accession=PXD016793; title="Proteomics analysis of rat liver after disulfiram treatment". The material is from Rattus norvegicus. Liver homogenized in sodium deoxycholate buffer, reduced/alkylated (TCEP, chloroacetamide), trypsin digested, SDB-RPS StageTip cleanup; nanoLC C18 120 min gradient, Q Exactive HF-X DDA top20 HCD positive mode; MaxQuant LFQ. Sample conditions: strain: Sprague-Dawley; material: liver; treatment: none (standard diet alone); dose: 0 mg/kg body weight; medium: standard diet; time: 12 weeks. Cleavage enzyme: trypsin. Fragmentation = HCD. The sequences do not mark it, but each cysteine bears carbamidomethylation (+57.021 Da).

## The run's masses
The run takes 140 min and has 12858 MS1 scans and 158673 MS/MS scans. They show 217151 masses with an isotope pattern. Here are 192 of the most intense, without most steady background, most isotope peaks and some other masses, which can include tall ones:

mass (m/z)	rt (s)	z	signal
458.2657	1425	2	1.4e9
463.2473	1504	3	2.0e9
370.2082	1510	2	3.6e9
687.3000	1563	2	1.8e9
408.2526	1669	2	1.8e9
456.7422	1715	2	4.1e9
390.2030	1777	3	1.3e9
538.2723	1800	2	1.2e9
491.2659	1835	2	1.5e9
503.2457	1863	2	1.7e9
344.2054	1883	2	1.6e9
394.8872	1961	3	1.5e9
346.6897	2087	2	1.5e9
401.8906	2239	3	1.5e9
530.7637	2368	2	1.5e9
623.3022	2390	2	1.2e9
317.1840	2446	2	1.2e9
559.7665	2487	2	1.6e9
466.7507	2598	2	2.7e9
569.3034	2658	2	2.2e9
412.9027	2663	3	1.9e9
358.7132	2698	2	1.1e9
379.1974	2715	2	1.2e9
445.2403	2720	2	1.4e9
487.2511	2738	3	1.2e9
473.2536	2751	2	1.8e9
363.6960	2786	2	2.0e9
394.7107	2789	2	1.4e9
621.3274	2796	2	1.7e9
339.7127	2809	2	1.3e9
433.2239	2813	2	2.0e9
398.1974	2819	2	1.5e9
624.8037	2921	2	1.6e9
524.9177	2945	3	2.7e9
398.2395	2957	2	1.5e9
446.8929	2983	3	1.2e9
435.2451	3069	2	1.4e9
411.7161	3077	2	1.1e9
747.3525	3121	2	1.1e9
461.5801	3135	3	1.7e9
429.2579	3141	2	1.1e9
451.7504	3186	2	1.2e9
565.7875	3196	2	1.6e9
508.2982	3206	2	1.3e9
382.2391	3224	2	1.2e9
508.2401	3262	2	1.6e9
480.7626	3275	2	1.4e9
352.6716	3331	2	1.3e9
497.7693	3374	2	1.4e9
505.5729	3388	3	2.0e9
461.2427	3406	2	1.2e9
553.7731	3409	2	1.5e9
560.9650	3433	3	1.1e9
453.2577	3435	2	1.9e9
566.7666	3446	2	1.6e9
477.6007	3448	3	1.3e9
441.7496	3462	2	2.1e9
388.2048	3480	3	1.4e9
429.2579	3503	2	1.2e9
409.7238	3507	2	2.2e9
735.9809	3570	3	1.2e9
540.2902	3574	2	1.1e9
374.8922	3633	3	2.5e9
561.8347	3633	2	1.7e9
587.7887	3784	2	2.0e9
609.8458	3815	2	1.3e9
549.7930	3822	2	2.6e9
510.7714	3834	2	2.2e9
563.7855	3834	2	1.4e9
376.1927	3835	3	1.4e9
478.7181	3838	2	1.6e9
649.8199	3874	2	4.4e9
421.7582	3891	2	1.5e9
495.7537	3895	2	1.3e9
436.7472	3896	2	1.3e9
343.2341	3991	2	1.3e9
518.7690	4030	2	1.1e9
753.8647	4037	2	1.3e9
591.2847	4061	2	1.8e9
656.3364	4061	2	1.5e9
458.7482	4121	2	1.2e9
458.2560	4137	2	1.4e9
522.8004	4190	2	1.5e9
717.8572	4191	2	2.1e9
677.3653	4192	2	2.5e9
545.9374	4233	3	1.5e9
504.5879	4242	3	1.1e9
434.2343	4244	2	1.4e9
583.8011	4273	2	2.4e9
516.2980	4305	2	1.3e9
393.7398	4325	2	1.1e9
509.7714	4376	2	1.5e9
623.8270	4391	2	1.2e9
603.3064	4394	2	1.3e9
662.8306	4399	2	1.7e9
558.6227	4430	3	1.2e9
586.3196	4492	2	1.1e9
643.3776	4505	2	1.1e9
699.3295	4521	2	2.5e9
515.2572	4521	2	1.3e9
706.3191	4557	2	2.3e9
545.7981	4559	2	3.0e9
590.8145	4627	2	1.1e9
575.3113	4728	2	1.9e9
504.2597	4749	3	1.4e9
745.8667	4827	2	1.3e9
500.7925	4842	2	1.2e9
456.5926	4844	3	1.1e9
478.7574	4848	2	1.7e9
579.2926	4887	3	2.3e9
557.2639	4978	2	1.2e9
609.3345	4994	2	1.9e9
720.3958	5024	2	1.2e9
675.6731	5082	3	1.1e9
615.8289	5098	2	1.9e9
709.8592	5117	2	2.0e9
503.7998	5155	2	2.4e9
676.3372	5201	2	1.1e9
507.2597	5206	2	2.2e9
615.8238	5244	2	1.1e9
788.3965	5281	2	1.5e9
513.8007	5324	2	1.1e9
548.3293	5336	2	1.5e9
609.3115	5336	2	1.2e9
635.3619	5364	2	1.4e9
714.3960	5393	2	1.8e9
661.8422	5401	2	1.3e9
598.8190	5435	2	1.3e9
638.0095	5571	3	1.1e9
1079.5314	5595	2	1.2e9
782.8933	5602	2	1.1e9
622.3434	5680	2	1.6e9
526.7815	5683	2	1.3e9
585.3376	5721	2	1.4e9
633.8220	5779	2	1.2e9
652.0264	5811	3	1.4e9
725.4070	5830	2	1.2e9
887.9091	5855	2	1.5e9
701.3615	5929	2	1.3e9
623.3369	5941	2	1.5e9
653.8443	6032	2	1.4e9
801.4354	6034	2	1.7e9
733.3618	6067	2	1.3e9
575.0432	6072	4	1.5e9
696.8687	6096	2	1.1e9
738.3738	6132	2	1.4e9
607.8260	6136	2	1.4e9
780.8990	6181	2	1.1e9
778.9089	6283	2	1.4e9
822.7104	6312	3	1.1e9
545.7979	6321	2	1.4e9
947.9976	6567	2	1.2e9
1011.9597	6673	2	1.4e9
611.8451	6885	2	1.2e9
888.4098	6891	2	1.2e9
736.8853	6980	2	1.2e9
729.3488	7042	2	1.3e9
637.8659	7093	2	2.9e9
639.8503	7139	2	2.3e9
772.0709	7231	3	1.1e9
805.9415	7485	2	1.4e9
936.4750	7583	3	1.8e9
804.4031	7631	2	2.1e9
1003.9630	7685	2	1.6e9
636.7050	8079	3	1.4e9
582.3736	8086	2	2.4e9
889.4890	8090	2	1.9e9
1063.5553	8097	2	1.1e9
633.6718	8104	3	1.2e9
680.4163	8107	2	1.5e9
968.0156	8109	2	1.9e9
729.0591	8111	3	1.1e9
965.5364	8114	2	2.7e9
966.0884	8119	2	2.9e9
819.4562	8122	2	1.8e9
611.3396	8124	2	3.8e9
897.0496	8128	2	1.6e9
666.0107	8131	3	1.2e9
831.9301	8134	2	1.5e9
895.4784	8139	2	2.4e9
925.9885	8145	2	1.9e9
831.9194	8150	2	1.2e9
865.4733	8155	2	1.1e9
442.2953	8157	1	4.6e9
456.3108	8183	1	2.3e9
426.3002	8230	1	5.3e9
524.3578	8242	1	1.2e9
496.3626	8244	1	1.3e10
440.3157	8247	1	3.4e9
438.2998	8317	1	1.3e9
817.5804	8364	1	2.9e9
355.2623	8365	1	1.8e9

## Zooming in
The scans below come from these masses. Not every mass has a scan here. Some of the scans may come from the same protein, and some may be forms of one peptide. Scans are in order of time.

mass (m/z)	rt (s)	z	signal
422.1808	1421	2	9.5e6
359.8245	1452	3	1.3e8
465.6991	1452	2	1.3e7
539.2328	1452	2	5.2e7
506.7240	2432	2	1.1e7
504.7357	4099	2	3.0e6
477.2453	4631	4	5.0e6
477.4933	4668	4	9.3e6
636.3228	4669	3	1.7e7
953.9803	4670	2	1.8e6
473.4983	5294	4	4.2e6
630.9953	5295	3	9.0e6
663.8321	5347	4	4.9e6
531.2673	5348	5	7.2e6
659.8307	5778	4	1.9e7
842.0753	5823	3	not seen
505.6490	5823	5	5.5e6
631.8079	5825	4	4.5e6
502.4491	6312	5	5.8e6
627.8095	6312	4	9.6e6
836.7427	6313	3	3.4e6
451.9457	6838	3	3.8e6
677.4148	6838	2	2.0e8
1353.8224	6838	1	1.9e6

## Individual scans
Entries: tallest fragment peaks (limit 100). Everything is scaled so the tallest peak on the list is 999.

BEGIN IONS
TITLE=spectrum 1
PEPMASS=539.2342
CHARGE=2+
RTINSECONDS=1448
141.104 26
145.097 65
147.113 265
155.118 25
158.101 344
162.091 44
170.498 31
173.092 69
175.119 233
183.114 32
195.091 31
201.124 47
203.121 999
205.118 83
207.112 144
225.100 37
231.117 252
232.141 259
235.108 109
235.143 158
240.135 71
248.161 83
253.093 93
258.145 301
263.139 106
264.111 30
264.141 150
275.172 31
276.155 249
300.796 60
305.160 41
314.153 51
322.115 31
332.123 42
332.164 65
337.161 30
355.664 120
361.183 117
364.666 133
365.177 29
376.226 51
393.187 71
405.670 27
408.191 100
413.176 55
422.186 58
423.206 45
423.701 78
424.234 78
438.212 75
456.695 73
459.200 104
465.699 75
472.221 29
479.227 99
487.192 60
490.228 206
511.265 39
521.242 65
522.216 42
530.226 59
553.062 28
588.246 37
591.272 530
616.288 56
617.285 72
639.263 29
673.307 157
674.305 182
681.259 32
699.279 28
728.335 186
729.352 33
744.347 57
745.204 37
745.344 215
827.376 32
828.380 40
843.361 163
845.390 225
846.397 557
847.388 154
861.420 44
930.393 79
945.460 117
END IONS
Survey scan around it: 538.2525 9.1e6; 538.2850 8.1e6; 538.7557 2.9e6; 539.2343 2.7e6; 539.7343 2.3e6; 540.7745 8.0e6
Annotation: y1 +R = 175.119; y2 +G = 232.141; y3 +E = 361.183; y4 +E = 490.228; y5 +T = 591.272; y6 +H = 728.335; y6 2+ = 364.666; y7 +D = 843.361; y7 2+ = 422.186; y8 +S = 930.393; y8 2+ = 465.699; b2 +FS = 235.108; b4 +DH = 487.192; b5 +T = 588.246; y4-H2O = 472.221; y6-H2O 2+ = 355.664; y7-H2O 2+ = 413.176; y8-H2O 2+ = 456.695; b3-H2O = 332.123; b6-H2O = 699.279; a2 = 207.112; a4 = 459.200; precursor-H2O 2+ = 530.226
Match: FSDHTEEGR
Estimated confidence: firm
Other contenders: none

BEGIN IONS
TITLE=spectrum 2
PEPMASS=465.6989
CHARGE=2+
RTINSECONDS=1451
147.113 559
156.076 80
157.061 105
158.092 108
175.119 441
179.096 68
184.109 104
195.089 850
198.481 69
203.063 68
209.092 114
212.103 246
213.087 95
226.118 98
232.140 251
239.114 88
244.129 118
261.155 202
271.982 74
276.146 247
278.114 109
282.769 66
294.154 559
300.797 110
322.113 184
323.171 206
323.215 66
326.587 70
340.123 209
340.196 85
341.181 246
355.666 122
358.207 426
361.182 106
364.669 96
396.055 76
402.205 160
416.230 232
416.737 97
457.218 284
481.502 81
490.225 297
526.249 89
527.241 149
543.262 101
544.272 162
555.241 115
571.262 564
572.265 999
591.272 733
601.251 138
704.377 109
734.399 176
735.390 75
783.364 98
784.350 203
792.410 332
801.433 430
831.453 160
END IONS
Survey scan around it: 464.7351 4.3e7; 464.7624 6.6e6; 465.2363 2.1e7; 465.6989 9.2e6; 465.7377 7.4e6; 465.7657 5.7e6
Relative to scan 1, this peptide measures about 147.07 Da lighter. The two peak together, so the shorter may have broken off the longer in the ion source. Shared peaks include that scan's y1, y2, y3, y4, y5 and y6 2+. Shifted by that mass: that scan's b4 to 340.123 (b3 here).
Annotation: y1 +R = 175.119; y2 +G = 232.140; y3 +E = 361.182; y4 +E = 490.225; y5 +T = 591.272; y6 2+ +H = 364.669; b2 +SD = 203.063; b3 +H = 340.123; y1-NH3 = 158.092; y6-H2O 2+ = 355.666; b3-H2O = 322.113
Match: SDHTEEGR
Estimated confidence: firm
Other contenders: none

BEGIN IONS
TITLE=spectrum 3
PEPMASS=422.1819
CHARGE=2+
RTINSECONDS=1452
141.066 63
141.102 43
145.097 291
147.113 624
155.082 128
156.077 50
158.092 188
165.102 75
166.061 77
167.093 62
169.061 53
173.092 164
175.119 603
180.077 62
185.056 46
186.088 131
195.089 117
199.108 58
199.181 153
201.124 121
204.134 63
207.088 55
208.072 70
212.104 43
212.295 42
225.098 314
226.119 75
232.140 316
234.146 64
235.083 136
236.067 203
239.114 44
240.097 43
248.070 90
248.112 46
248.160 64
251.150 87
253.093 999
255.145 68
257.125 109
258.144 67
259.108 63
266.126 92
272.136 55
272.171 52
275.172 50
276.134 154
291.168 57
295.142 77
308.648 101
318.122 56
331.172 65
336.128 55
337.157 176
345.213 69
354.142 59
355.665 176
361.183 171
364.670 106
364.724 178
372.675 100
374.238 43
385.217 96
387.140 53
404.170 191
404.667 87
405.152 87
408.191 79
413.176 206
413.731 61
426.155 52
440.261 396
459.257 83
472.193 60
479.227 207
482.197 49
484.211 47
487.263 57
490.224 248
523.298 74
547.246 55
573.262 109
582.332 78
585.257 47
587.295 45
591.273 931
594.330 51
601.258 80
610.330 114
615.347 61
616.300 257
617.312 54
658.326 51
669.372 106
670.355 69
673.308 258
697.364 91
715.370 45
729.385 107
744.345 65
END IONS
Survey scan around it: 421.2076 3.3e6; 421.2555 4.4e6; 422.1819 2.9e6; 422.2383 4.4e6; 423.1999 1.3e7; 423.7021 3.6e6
Relative to scan 2, this peptide measures about 87.03 Da lighter. Recurring here: that scan's y1, y2, y3, y4, y5 and y6 2+. Moved by the same mass: that scan's b3 to 253.093 (b2 here).
Annotation: y1 +R = 175.119; y2 +G = 232.140; y3 +E = 361.183; y4 +E = 490.224; y5 +T = 591.273; y6 2+ +H = 364.670; b2 +DH = 253.093; b3 +T = 354.142; y1-NH3 = 158.092; y5-H2O = 573.262; y6-H2O 2+ = 355.665; b2-H2O = 235.083; b3-H2O = 336.128; a2 = 225.098; precursor-H2O 2+ = 413.176
Match: DHTEEGR
Estimated confidence: firm
Other contenders: none

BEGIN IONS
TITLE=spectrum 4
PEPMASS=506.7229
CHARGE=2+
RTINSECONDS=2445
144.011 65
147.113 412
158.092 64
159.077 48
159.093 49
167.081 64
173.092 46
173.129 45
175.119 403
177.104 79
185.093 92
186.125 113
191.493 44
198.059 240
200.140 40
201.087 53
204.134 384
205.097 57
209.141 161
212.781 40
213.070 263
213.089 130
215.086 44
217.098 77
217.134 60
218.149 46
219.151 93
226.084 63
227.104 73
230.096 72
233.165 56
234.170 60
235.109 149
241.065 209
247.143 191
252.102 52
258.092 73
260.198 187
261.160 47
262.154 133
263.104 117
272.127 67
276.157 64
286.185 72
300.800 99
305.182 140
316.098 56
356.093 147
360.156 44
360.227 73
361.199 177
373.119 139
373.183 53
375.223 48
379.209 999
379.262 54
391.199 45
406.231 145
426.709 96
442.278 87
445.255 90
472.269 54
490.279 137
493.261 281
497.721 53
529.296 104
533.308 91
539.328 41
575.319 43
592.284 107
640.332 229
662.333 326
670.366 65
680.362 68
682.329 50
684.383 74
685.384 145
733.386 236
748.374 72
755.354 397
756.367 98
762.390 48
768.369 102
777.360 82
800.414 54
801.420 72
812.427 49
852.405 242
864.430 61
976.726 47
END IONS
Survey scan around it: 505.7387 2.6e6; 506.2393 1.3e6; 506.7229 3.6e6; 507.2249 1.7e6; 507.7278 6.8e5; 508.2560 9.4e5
Annotation: y1 +K = 147.113; y2 +G = 204.134; y3 +T = 305.182; y4 +T = 406.231; y5 +S = 493.261; y6 +F = 640.332; y7 +D = 755.354; y8 +P = 852.405; y8 2+ = 426.709; b2 +CP = 258.092; b3 +D = 373.119; y2-H2O = 186.125; a2 = 230.096; precursor-H2O 2+ = 497.721; int. PDF = 360.156
Match: CPDFSTTGK
Estimated confidence: firm
Other contenders: none

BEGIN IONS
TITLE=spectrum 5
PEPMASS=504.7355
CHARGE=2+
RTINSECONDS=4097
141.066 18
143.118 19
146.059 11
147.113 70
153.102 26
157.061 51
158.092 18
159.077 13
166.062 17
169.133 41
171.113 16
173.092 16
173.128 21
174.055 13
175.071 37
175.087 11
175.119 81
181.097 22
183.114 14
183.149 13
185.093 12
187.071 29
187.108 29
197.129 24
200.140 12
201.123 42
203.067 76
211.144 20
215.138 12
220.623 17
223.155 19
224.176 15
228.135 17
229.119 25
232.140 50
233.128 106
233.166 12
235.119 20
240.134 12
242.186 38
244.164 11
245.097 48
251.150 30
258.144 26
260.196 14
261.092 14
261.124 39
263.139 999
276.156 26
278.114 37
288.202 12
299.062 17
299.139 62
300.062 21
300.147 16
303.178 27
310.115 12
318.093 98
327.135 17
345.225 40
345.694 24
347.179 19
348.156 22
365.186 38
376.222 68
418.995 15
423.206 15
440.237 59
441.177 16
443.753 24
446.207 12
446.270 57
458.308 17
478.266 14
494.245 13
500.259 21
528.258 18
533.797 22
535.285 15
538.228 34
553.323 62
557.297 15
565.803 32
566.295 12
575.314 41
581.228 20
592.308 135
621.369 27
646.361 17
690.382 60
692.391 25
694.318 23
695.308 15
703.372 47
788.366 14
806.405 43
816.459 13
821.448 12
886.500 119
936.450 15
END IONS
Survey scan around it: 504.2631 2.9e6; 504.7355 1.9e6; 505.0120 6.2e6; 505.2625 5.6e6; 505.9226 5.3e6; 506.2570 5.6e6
Annotation: y1 +K = 147.113; y2 +W[Dioxidation] = 365.186; y3 +L = 478.266; y4 +G = 535.285; y5 +G = 592.308; y7 +DV = 806.405; b2 +SD = 203.067; b3 +D = 318.093; y2-NH3 = 348.156; a2 = 175.071
Match: SDDVGGLW[Dioxidation]K
Estimated confidence: tentative
Other contenders: none

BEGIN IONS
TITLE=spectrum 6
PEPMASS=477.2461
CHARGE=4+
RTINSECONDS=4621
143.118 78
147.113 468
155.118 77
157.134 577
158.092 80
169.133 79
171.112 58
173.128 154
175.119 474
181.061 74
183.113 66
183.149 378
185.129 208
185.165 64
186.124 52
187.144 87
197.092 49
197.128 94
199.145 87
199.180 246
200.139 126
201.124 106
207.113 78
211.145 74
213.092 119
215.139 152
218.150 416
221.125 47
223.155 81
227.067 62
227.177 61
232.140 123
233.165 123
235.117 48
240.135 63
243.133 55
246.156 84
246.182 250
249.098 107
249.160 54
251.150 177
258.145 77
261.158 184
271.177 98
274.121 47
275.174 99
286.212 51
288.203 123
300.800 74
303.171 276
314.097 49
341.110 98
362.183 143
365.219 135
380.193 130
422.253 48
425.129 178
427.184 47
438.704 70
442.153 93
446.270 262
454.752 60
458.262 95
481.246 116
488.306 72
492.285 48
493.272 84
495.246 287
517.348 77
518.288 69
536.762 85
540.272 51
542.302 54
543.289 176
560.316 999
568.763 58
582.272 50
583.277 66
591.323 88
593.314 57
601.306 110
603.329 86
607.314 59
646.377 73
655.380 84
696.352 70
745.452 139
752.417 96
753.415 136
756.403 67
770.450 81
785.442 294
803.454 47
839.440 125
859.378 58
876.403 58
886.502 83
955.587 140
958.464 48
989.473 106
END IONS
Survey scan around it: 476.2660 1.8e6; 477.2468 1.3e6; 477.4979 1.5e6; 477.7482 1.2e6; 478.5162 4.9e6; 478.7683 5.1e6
Annotation: y1 +R = 175.119; y2 +L = 288.203; y4 +GT = 446.270; y5 +N = 560.316; y7 +PL = 770.450; b7 = 876.403; b7 2+ = 438.704; b8 2+ +L = 495.246; b9 2+ +M[Oxidation] = 568.763; y1-NH3 = 158.092; y2-NH3 = 271.177; y3-H2O 2+ = 186.124; y5-H2O = 542.302; y5-NH3 = 543.289; b7-NH3 = 859.378
Match: FKHENYGLM[Oxidation]PLNGTLR
Estimated confidence: good
Other contenders: none

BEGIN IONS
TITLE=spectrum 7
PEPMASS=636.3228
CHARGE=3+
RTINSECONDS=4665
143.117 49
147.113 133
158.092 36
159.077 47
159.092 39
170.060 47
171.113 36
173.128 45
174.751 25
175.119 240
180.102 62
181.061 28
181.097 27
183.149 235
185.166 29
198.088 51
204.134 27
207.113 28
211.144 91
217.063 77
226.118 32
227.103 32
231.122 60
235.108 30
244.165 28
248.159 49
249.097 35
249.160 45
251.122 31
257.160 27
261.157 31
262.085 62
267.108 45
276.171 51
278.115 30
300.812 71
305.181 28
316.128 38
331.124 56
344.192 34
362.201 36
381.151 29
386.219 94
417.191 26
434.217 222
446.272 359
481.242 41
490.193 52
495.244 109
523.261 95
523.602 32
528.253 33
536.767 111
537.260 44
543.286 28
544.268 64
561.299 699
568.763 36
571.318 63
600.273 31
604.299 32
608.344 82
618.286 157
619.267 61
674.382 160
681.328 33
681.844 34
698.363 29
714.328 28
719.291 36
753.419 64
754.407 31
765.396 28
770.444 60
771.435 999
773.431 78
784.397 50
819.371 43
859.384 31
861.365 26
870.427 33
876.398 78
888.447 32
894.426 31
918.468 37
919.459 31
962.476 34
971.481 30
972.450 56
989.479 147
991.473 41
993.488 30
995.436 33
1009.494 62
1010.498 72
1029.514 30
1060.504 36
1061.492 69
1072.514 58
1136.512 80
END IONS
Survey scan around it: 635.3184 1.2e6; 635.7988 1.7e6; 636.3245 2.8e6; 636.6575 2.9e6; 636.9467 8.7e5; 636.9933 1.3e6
Against scan 6, this peptide measures about 0.99 Da heavier. The peaks in common include scan 6's b7, b8 2+, b9 2+, y1 and y4. Moved by the same mass: that scan's y5 to 561.299, y7 to 771.435.
Annotation: y1 +R = 175.119; y4 +GTL = 446.272; y5 +N[Deamidated] = 561.299; y6 +L = 674.382; y7 +P = 771.435; y7 2+ = 386.219; y8 +M[Oxidation] = 918.468; b2 +FK = 276.171; b6 = 819.371; b7 +G = 876.398; b8 +L = 989.479; b8 2+ = 495.244; b9 +M[Oxidation] = 1136.512; b9 2+ = 568.763; y1-NH3 = 158.092; y5-H2O = 543.286; y5-NH3 = 544.268; y7-H2O = 753.419; y7-NH3 = 754.407; b8-H2O = 971.481; b8-NH3 = 972.450; b9-CH4SO = 1072.514; int. GL-CO = 143.117; int. GT = 159.077; int. GL = 171.113; int. PL-CO = 183.149; int. PL = 211.144; int. HE-H2O = 249.097; int. HE = 267.108; int. NY = 278.115; int. HEN = 381.151
Match: FKHENYGLM[Oxidation]PLN[Deamidated]GTLR
Estimated confidence: firm
Other contenders: none

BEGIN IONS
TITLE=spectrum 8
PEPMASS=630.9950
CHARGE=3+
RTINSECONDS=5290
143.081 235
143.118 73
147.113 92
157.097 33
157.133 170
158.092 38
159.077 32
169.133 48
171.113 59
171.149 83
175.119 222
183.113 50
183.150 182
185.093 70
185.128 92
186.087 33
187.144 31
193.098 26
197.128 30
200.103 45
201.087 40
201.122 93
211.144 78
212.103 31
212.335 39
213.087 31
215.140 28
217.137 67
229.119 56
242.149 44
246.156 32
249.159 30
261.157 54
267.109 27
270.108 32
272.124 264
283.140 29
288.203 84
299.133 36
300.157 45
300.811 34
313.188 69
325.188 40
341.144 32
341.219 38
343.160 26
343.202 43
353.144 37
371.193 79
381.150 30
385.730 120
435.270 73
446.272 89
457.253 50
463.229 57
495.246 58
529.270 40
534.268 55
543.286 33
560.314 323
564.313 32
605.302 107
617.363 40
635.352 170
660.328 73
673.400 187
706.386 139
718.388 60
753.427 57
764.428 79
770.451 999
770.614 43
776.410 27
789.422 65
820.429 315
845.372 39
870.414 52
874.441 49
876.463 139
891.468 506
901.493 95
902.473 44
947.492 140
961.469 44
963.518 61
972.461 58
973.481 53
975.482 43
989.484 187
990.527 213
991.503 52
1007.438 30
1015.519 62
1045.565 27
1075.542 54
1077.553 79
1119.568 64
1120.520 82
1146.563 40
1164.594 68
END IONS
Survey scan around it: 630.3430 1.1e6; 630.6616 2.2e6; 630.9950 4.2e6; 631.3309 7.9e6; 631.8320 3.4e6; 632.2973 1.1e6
Annotation: y1 +R = 175.119; y2 +L = 288.203; y4 +GT = 446.272; y5 +N = 560.314; y6 +L = 673.400; y7 +P = 770.451; y7 2+ = 385.730; y8 +M = 901.493; b8 = 989.484; b8 2+ = 495.246; b9 +M = 1120.520; y1-NH3 = 158.092; y5-NH3 = 543.286; y7-NH3 = 753.427; b8-NH3 = 972.461; int. PLN = 325.188; int. HEN = 381.150
Match: FKHENYGLMPLNGTLR selected as M+1
Estimated confidence: good
Other contenders: none

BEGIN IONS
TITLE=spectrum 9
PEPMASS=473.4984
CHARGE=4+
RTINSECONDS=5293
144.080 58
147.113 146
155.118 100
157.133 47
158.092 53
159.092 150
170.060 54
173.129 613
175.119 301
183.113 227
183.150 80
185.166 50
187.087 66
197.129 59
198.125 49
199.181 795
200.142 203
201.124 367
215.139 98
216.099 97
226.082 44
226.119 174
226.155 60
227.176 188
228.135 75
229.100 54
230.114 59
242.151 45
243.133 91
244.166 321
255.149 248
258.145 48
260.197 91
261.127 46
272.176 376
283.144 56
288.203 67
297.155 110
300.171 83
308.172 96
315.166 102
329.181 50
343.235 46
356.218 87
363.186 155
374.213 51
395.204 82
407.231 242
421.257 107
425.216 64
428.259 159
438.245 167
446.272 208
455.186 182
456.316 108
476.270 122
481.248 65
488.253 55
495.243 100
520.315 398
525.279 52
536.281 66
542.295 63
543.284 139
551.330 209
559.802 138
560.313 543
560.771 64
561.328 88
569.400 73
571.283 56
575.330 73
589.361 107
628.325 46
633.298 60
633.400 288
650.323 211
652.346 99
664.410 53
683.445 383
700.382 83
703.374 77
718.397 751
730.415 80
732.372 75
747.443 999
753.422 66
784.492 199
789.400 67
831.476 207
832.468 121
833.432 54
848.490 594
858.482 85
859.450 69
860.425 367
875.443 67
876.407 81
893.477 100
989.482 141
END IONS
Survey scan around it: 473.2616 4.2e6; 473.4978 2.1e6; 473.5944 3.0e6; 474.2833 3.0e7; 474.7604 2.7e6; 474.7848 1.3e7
Annotation: y1 +R = 175.119; y2 +L = 288.203; y4 +GT = 446.272; y5 +N = 560.313; b7 = 876.407; b8 +L = 989.482; b8 2+ = 495.243; b9 2+ +M = 560.771; y1-NH3 = 158.092; y4-H2O = 428.259; y5-H2O = 542.295; y5-NH3 = 543.284; y7-NH3 = 753.422
Match: FKHENYGLMPLNGTLR selected as M+1
Estimated confidence: good
Other contenders: none

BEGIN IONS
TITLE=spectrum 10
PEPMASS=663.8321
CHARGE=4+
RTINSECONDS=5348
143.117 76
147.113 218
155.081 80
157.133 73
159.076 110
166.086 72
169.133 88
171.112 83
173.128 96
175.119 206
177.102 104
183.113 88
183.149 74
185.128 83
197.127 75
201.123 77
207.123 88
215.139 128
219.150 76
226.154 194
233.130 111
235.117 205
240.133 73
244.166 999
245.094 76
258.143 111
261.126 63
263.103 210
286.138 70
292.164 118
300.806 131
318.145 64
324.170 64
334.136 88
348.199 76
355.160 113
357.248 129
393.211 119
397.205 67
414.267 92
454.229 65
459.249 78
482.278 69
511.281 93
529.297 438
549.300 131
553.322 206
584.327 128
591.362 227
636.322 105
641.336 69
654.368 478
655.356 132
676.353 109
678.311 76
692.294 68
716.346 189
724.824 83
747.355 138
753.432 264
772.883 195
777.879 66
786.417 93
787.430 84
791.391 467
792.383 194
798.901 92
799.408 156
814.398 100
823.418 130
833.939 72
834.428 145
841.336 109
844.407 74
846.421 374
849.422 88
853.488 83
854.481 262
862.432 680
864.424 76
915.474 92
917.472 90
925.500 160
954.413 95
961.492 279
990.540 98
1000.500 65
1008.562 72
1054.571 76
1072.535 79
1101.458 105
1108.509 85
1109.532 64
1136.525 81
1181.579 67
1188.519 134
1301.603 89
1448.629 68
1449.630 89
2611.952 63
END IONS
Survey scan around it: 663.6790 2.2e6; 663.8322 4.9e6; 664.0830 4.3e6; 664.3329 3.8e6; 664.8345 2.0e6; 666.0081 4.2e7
Annotation: y1 +K = 147.113; y2 +P = 244.166; y3 +L = 357.248; y5 +PH = 591.362; y7 +VY = 853.488; y8 +H = 990.540; y12 2+ = 716.346; y13 2+ +I = 772.883; y14 2+ +M[Oxidation] = 846.421; b2 +KE = 258.143; b5 +TAV = 529.297; b6 +F = 676.353; b7 +D = 791.391; b8 +A = 862.432; b9 +V = 961.492; y2-H2O = 226.154; b2-H2O = 240.133; b5-H2O = 511.281; b8-H2O = 844.407; a8 = 834.428; int. DAV = 286.138; int. AVM[Oxidation] = 318.145; int. FDA = 334.136; int. PHL = 348.199
Match: KETAVFDAVM[Oxidation]ICSGHHVYPHLPK
Estimated confidence: firm
Other contenders: none

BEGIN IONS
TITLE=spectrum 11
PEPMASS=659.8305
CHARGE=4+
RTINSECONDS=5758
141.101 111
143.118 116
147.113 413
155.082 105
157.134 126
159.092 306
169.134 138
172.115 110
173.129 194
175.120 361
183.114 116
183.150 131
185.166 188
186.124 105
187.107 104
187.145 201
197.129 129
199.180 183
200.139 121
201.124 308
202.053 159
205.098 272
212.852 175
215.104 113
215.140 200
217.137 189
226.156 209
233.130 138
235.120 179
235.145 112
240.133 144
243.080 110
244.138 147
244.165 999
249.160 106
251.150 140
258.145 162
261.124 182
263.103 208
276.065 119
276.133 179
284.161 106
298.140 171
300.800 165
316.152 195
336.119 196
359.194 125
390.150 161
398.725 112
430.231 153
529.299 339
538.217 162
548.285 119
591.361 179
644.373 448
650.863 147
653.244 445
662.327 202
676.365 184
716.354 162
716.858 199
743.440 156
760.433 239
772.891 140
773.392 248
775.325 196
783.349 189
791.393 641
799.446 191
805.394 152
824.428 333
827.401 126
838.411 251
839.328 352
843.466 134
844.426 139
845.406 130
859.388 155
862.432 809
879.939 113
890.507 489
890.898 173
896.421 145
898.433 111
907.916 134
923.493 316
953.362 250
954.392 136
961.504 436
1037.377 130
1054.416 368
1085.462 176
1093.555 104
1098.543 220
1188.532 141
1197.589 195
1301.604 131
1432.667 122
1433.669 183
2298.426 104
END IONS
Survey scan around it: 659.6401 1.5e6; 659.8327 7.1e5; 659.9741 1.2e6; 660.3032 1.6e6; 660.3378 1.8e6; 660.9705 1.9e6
Compared with scan 10, this peptide measures about 16.01 Da lighter. Shared peaks include that scan's b7, b8, b9, y1, y2, y5, y12 2+ and y13 2+. Shifted by that mass, divided by the ion's charge: scan 10's y14 2+ to 838.411.
Annotation: y1 +K = 147.113; y2 +P = 244.165; y5 +PHL = 591.361; y12 2+ = 716.354; y13 2+ +I = 772.891; y14 2+ +M = 838.411; b2 +KE = 258.145; b3 +T = 359.194; b4 +A = 430.231; b5 +V = 529.299; b6 +F = 676.365; b7 +D = 791.393; b8 +A = 862.432; b9 +V = 961.504; y2-H2O = 226.156; b2-H2O = 240.133; b7-H2O = 773.392; b8-H2O = 844.426; b8-NH3 = 845.406; y12 2+ isotope = 716.858
Match: KETAVFDAVMICSGHHVYPHLPK
Estimated confidence: firm
Other contenders: none

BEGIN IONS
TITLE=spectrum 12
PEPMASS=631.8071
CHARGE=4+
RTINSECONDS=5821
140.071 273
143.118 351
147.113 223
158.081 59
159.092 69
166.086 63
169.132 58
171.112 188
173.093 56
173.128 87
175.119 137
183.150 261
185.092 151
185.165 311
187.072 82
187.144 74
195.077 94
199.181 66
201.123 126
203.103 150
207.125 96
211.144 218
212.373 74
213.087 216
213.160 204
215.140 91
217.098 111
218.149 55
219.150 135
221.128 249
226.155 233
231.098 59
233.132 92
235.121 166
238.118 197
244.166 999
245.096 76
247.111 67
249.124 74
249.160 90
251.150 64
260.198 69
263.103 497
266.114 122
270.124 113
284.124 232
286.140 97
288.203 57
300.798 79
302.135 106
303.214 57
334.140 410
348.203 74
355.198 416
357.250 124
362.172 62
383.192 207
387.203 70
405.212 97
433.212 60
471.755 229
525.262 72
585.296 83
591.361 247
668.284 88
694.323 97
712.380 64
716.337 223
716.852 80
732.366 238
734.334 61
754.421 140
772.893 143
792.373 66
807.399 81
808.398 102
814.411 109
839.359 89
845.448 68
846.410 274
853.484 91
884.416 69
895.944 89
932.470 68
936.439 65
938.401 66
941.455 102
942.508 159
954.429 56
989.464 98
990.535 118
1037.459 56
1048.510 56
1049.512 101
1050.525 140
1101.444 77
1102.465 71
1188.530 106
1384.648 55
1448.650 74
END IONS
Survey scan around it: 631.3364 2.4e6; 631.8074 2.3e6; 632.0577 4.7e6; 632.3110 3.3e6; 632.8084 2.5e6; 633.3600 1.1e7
Compared with scan 10, the neutral mass is about 128.10 Da lighter. The peaks in common include that scan's y1, y2, y3, y5, y7, y13 2+ and y14 2+. Shifted by that mass: that scan's b8 to 734.334 (b7 here).
Annotation: y1 +K = 147.113; y2 +P = 244.166; y3 +L = 357.250; y5 +PH = 591.361; y6 +Y = 754.421; y7 +V = 853.484; y13 2+ = 772.893; y14 2+ +M[Oxidation] = 846.410; y15 2+ +V = 895.944; b2 +ET = 231.098; b3 +A = 302.135; b7 = 734.334; y2-H2O = 226.155; y14-CH4SO 2+ = 814.411; b2-H2O = 213.087; b3-H2O = 284.124; b4-H2O = 383.192; a2 = 203.103; int. DAV = 286.140; int. FDA = 334.140; int. PHL = 348.203; int. VFD = 362.172
Match: ETAVFDAVM[Oxidation]ICSGHHVYPHLPK
Estimated confidence: firm
Other contenders: none

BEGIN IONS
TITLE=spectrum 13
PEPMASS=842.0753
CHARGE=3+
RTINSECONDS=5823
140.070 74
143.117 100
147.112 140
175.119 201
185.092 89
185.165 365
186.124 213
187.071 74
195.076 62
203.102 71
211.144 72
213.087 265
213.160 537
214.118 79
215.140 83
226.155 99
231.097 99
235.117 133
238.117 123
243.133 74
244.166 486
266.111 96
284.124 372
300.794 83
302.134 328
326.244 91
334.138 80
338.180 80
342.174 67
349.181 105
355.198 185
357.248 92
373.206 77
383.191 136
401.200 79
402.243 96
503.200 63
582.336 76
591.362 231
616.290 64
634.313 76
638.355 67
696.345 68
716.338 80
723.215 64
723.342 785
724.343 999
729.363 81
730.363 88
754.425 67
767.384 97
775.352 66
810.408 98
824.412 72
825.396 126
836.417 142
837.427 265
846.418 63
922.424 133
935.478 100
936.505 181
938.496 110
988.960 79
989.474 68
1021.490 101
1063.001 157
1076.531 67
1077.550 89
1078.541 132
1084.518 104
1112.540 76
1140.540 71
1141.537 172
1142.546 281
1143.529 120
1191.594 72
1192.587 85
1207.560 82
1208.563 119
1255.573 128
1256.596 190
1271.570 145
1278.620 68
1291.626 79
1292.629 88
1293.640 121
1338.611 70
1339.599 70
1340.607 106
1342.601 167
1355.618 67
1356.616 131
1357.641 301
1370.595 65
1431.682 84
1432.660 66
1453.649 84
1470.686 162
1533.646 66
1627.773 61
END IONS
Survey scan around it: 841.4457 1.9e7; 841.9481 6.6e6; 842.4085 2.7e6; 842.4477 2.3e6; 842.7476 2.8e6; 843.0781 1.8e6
The same neutral mass as scan 12, at another charge and at about the same time. Recurring here: that scan's b2, b3, y1, y2, y3, y5, y6 and y14 2+.
Annotation: y1 +K = 147.112; y2 +P = 244.166; y3 +L = 357.248; y5 +PH = 591.362; y6 +Y = 754.425; y12 = 1431.682; y12 2+ = 716.338; y14 2+ +M[Oxidation]I = 846.418; y17 2+ +DAV = 988.960; b2 +ET = 231.097; b3 +A = 302.134; b4 +V = 401.200; b12 = 1340.607; y2-H2O = 226.155; b2-H2O = 213.087; b3-H2O = 284.124; b4-H2O = 383.191; a2 = 203.102; a4 = 373.206; int. FDA = 334.138
Match: ETAVFDAVM[Oxidation]ICSGHHVYPHLPK
Estimated confidence: firm
Other contenders: none

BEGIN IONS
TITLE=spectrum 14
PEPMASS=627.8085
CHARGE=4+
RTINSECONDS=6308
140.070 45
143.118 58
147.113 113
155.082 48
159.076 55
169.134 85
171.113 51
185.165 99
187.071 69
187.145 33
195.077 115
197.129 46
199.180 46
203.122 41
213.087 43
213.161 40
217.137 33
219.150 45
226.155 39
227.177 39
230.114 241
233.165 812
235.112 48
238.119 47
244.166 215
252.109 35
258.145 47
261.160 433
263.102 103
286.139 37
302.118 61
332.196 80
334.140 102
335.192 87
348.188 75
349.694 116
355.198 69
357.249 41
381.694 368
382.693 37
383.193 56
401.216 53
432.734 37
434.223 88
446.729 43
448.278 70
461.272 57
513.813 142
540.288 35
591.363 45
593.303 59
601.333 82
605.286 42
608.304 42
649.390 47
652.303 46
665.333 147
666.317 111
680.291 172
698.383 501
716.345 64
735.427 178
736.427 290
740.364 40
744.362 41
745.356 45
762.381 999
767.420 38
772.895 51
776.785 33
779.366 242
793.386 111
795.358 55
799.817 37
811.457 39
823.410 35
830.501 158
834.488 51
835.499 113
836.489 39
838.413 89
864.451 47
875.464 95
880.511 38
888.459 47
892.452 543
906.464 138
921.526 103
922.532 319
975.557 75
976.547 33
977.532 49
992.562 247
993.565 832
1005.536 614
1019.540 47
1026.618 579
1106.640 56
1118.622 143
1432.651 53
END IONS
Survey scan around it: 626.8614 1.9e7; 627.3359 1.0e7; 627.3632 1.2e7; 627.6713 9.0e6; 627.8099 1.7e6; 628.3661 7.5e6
Against scan 12, the neutral mass is about 15.99 Da lighter. Shared peaks include that scan's y1, y2, y3, y5 and y13 2+. Shifted by that mass, divided by the ion's charge: that scan's y14 2+ to 838.413.
Annotation: y1 +K = 147.113; y2 +P = 244.166; y3 +L = 357.249; y5 +PH = 591.363; y12 2+ = 716.345; y13 2+ +I = 772.895; y14 2+ +M = 838.413; y2-H2O = 226.155; b2-H2O = 213.087; b4-H2O = 383.193
Match: ETAVFDAVMICSGHHVYPHLPK
Estimated confidence: good
Other contenders: none
Apparently also in the isolation window: VGEGEHAVLLLPGM[Oxidation]LGSGK/3 at m/z 627.34, with b3 = 286.139; y4 = 348.188; y5 = 461.272; y6 = 608.304; y7 = 665.333; y8 = 762.381; b8 = 779.366; y9 = 875.464; b9 = 892.452; b10 = 1005.536; b11 = 1118.622

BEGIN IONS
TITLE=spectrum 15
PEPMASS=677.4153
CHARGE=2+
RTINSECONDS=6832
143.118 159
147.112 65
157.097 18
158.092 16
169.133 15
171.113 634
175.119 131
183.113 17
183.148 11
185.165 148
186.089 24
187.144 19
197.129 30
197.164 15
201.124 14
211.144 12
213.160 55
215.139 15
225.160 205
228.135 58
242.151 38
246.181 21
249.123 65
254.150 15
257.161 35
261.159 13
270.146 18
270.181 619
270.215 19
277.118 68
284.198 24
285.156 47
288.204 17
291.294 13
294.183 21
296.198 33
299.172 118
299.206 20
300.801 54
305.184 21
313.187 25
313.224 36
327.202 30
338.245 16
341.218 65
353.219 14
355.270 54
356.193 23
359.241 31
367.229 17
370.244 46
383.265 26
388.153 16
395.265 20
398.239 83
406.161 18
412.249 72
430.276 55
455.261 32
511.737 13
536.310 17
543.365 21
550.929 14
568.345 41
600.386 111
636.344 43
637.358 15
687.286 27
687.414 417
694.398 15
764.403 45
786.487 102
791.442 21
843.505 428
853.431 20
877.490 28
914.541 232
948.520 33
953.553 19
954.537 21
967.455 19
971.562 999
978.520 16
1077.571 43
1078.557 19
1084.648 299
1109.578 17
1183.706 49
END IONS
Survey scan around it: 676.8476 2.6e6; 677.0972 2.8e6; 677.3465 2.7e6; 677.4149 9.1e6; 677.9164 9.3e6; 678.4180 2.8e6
Annotation: y1 +R = 175.119; y2 +I = 288.204; y3 +A = 359.241; y4 +A = 430.276; y5 +L = 543.365; y6 +G = 600.386; y7 +S = 687.414; y8 +V = 786.487; y9 +G = 843.505; y10 +A = 914.541; y11 +G = 971.562; y12 +I = 1084.648; y13 +V = 1183.706; b2 +VA = 171.113; b3 +V = 270.181; b4 +I = 383.265; b7 +GAG = 568.345; y1-NH3 = 158.092; y11-H2O = 953.553; y11-NH3 = 954.537; a2 = 143.118; a4 = 355.270; int. GV = 157.097; int. VI-CO = 185.165; int. GAG = 186.089; int. VI = 213.160; int. AGV = 228.135; int. IGA = 242.151; int. AVI = 284.198; int. GAGV = 285.156; int. IGAG = 299.172; int. GLAA = 313.187; int. AVIG = 341.218
Match: VAVIGAGVSGLAAIR
Estimated confidence: firm
Other contenders: none

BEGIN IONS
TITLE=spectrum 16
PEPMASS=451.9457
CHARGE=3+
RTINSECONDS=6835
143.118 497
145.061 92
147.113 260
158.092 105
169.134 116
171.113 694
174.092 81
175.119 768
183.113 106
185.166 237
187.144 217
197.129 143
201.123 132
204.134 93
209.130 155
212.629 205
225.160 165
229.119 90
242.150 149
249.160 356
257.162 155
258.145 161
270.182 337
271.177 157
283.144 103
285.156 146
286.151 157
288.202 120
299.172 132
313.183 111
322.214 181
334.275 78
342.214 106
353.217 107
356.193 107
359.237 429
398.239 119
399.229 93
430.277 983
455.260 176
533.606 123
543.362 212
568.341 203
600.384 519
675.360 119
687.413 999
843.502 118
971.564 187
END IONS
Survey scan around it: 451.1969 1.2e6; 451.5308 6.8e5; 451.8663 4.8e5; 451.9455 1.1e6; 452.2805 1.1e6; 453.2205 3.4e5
Same neutral mass as scan 15, at another charge and at about the same time. Recurring here: scan 15's y2, y3, y4, y5, y6, y7, y9 and y11.
Annotation: y1 +R = 175.119; y2 +I = 288.202; y3 +A = 359.237; y4 +A = 430.277; y5 +L = 543.362; y6 +G = 600.384; y7 +S = 687.413; y9 +GV = 843.502; y11 +GA = 971.564; b2 +VA = 171.113; b3 +V = 270.182; b7 = 568.341; y1-NH3 = 158.092; y2-NH3 = 271.177; y3-NH3 = 342.214; a2 = 143.118; int. SG = 145.061; int. IGA = 242.150; int. SGL = 258.145; int. GAGV = 285.156; int. IGAG = 299.172
Match: VAVIGAGVSGLAAIR
Estimated confidence: fair
Other contenders: VAIVGAGVSGLAAIR [speculative]
Different peptides fit this precursor.

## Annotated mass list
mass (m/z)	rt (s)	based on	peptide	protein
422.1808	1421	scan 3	DHTEEGR	Fmo3
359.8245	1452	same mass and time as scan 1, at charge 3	FSDHTEEGR	Fmo3
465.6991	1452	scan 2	SDHTEEGR	Fmo3
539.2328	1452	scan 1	FSDHTEEGR	Fmo3
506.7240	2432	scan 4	CPDFSTTGK	Fmo3
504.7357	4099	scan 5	SDDVGGLW[Dioxidation]K (only a guess)	Fmo3, if the peptide is right
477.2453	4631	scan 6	FKHENYGLM[Oxidation]PLNGTLR	Fmo3
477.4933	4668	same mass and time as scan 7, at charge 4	FKHENYGLM[Oxidation]PLN[Deamidated]GTLR	Fmo3
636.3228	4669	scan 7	FKHENYGLM[Oxidation]PLN[Deamidated]GTLR	Fmo3
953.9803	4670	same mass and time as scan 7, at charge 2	FKHENYGLM[Oxidation]PLN[Deamidated]GTLR	Fmo3
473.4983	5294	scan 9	FKHENYGLMPLNGTLR selected as M+1	Fmo3
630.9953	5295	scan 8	FKHENYGLMPLNGTLR selected as M+1	Fmo3
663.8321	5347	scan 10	KETAVFDAVM[Oxidation]ICSGHHVYPHLPK	Fmo3
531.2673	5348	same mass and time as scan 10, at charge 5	KETAVFDAVM[Oxidation]ICSGHHVYPHLPK	Fmo3
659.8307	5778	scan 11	KETAVFDAVMICSGHHVYPHLPK	Fmo3
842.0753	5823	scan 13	ETAVFDAVM[Oxidation]ICSGHHVYPHLPK	Fmo3
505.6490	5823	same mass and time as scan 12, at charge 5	ETAVFDAVM[Oxidation]ICSGHHVYPHLPK	Fmo3
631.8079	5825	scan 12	ETAVFDAVM[Oxidation]ICSGHHVYPHLPK	Fmo3
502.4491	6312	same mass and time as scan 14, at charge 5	ETAVFDAVMICSGHHVYPHLPK	Fmo3
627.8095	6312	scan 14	ETAVFDAVMICSGHHVYPHLPK	Fmo3
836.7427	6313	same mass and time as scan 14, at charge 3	ETAVFDAVMICSGHHVYPHLPK	Fmo3
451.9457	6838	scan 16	VAVIGAGVSGLAAIR (uncertain)	Fmo3, if the peptide is right
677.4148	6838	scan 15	VAVIGAGVSGLAAIR	Fmo3
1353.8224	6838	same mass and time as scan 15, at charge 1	VAVIGAGVSGLAAIR	Fmo3

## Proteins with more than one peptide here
- Scans 1, 2, 3, 4, 6, 7, 8, 9, 10, 11, 12, 13, 14 and 15: 8 peptides of Flavin-containing monooxygenase 3 (Fmo3, Q9EQ76). These scans cover residues 5-19, 43-51, 116-124, 135-157 and 264-279 of its 531 residues. Scans 5 and 16 may belong here too.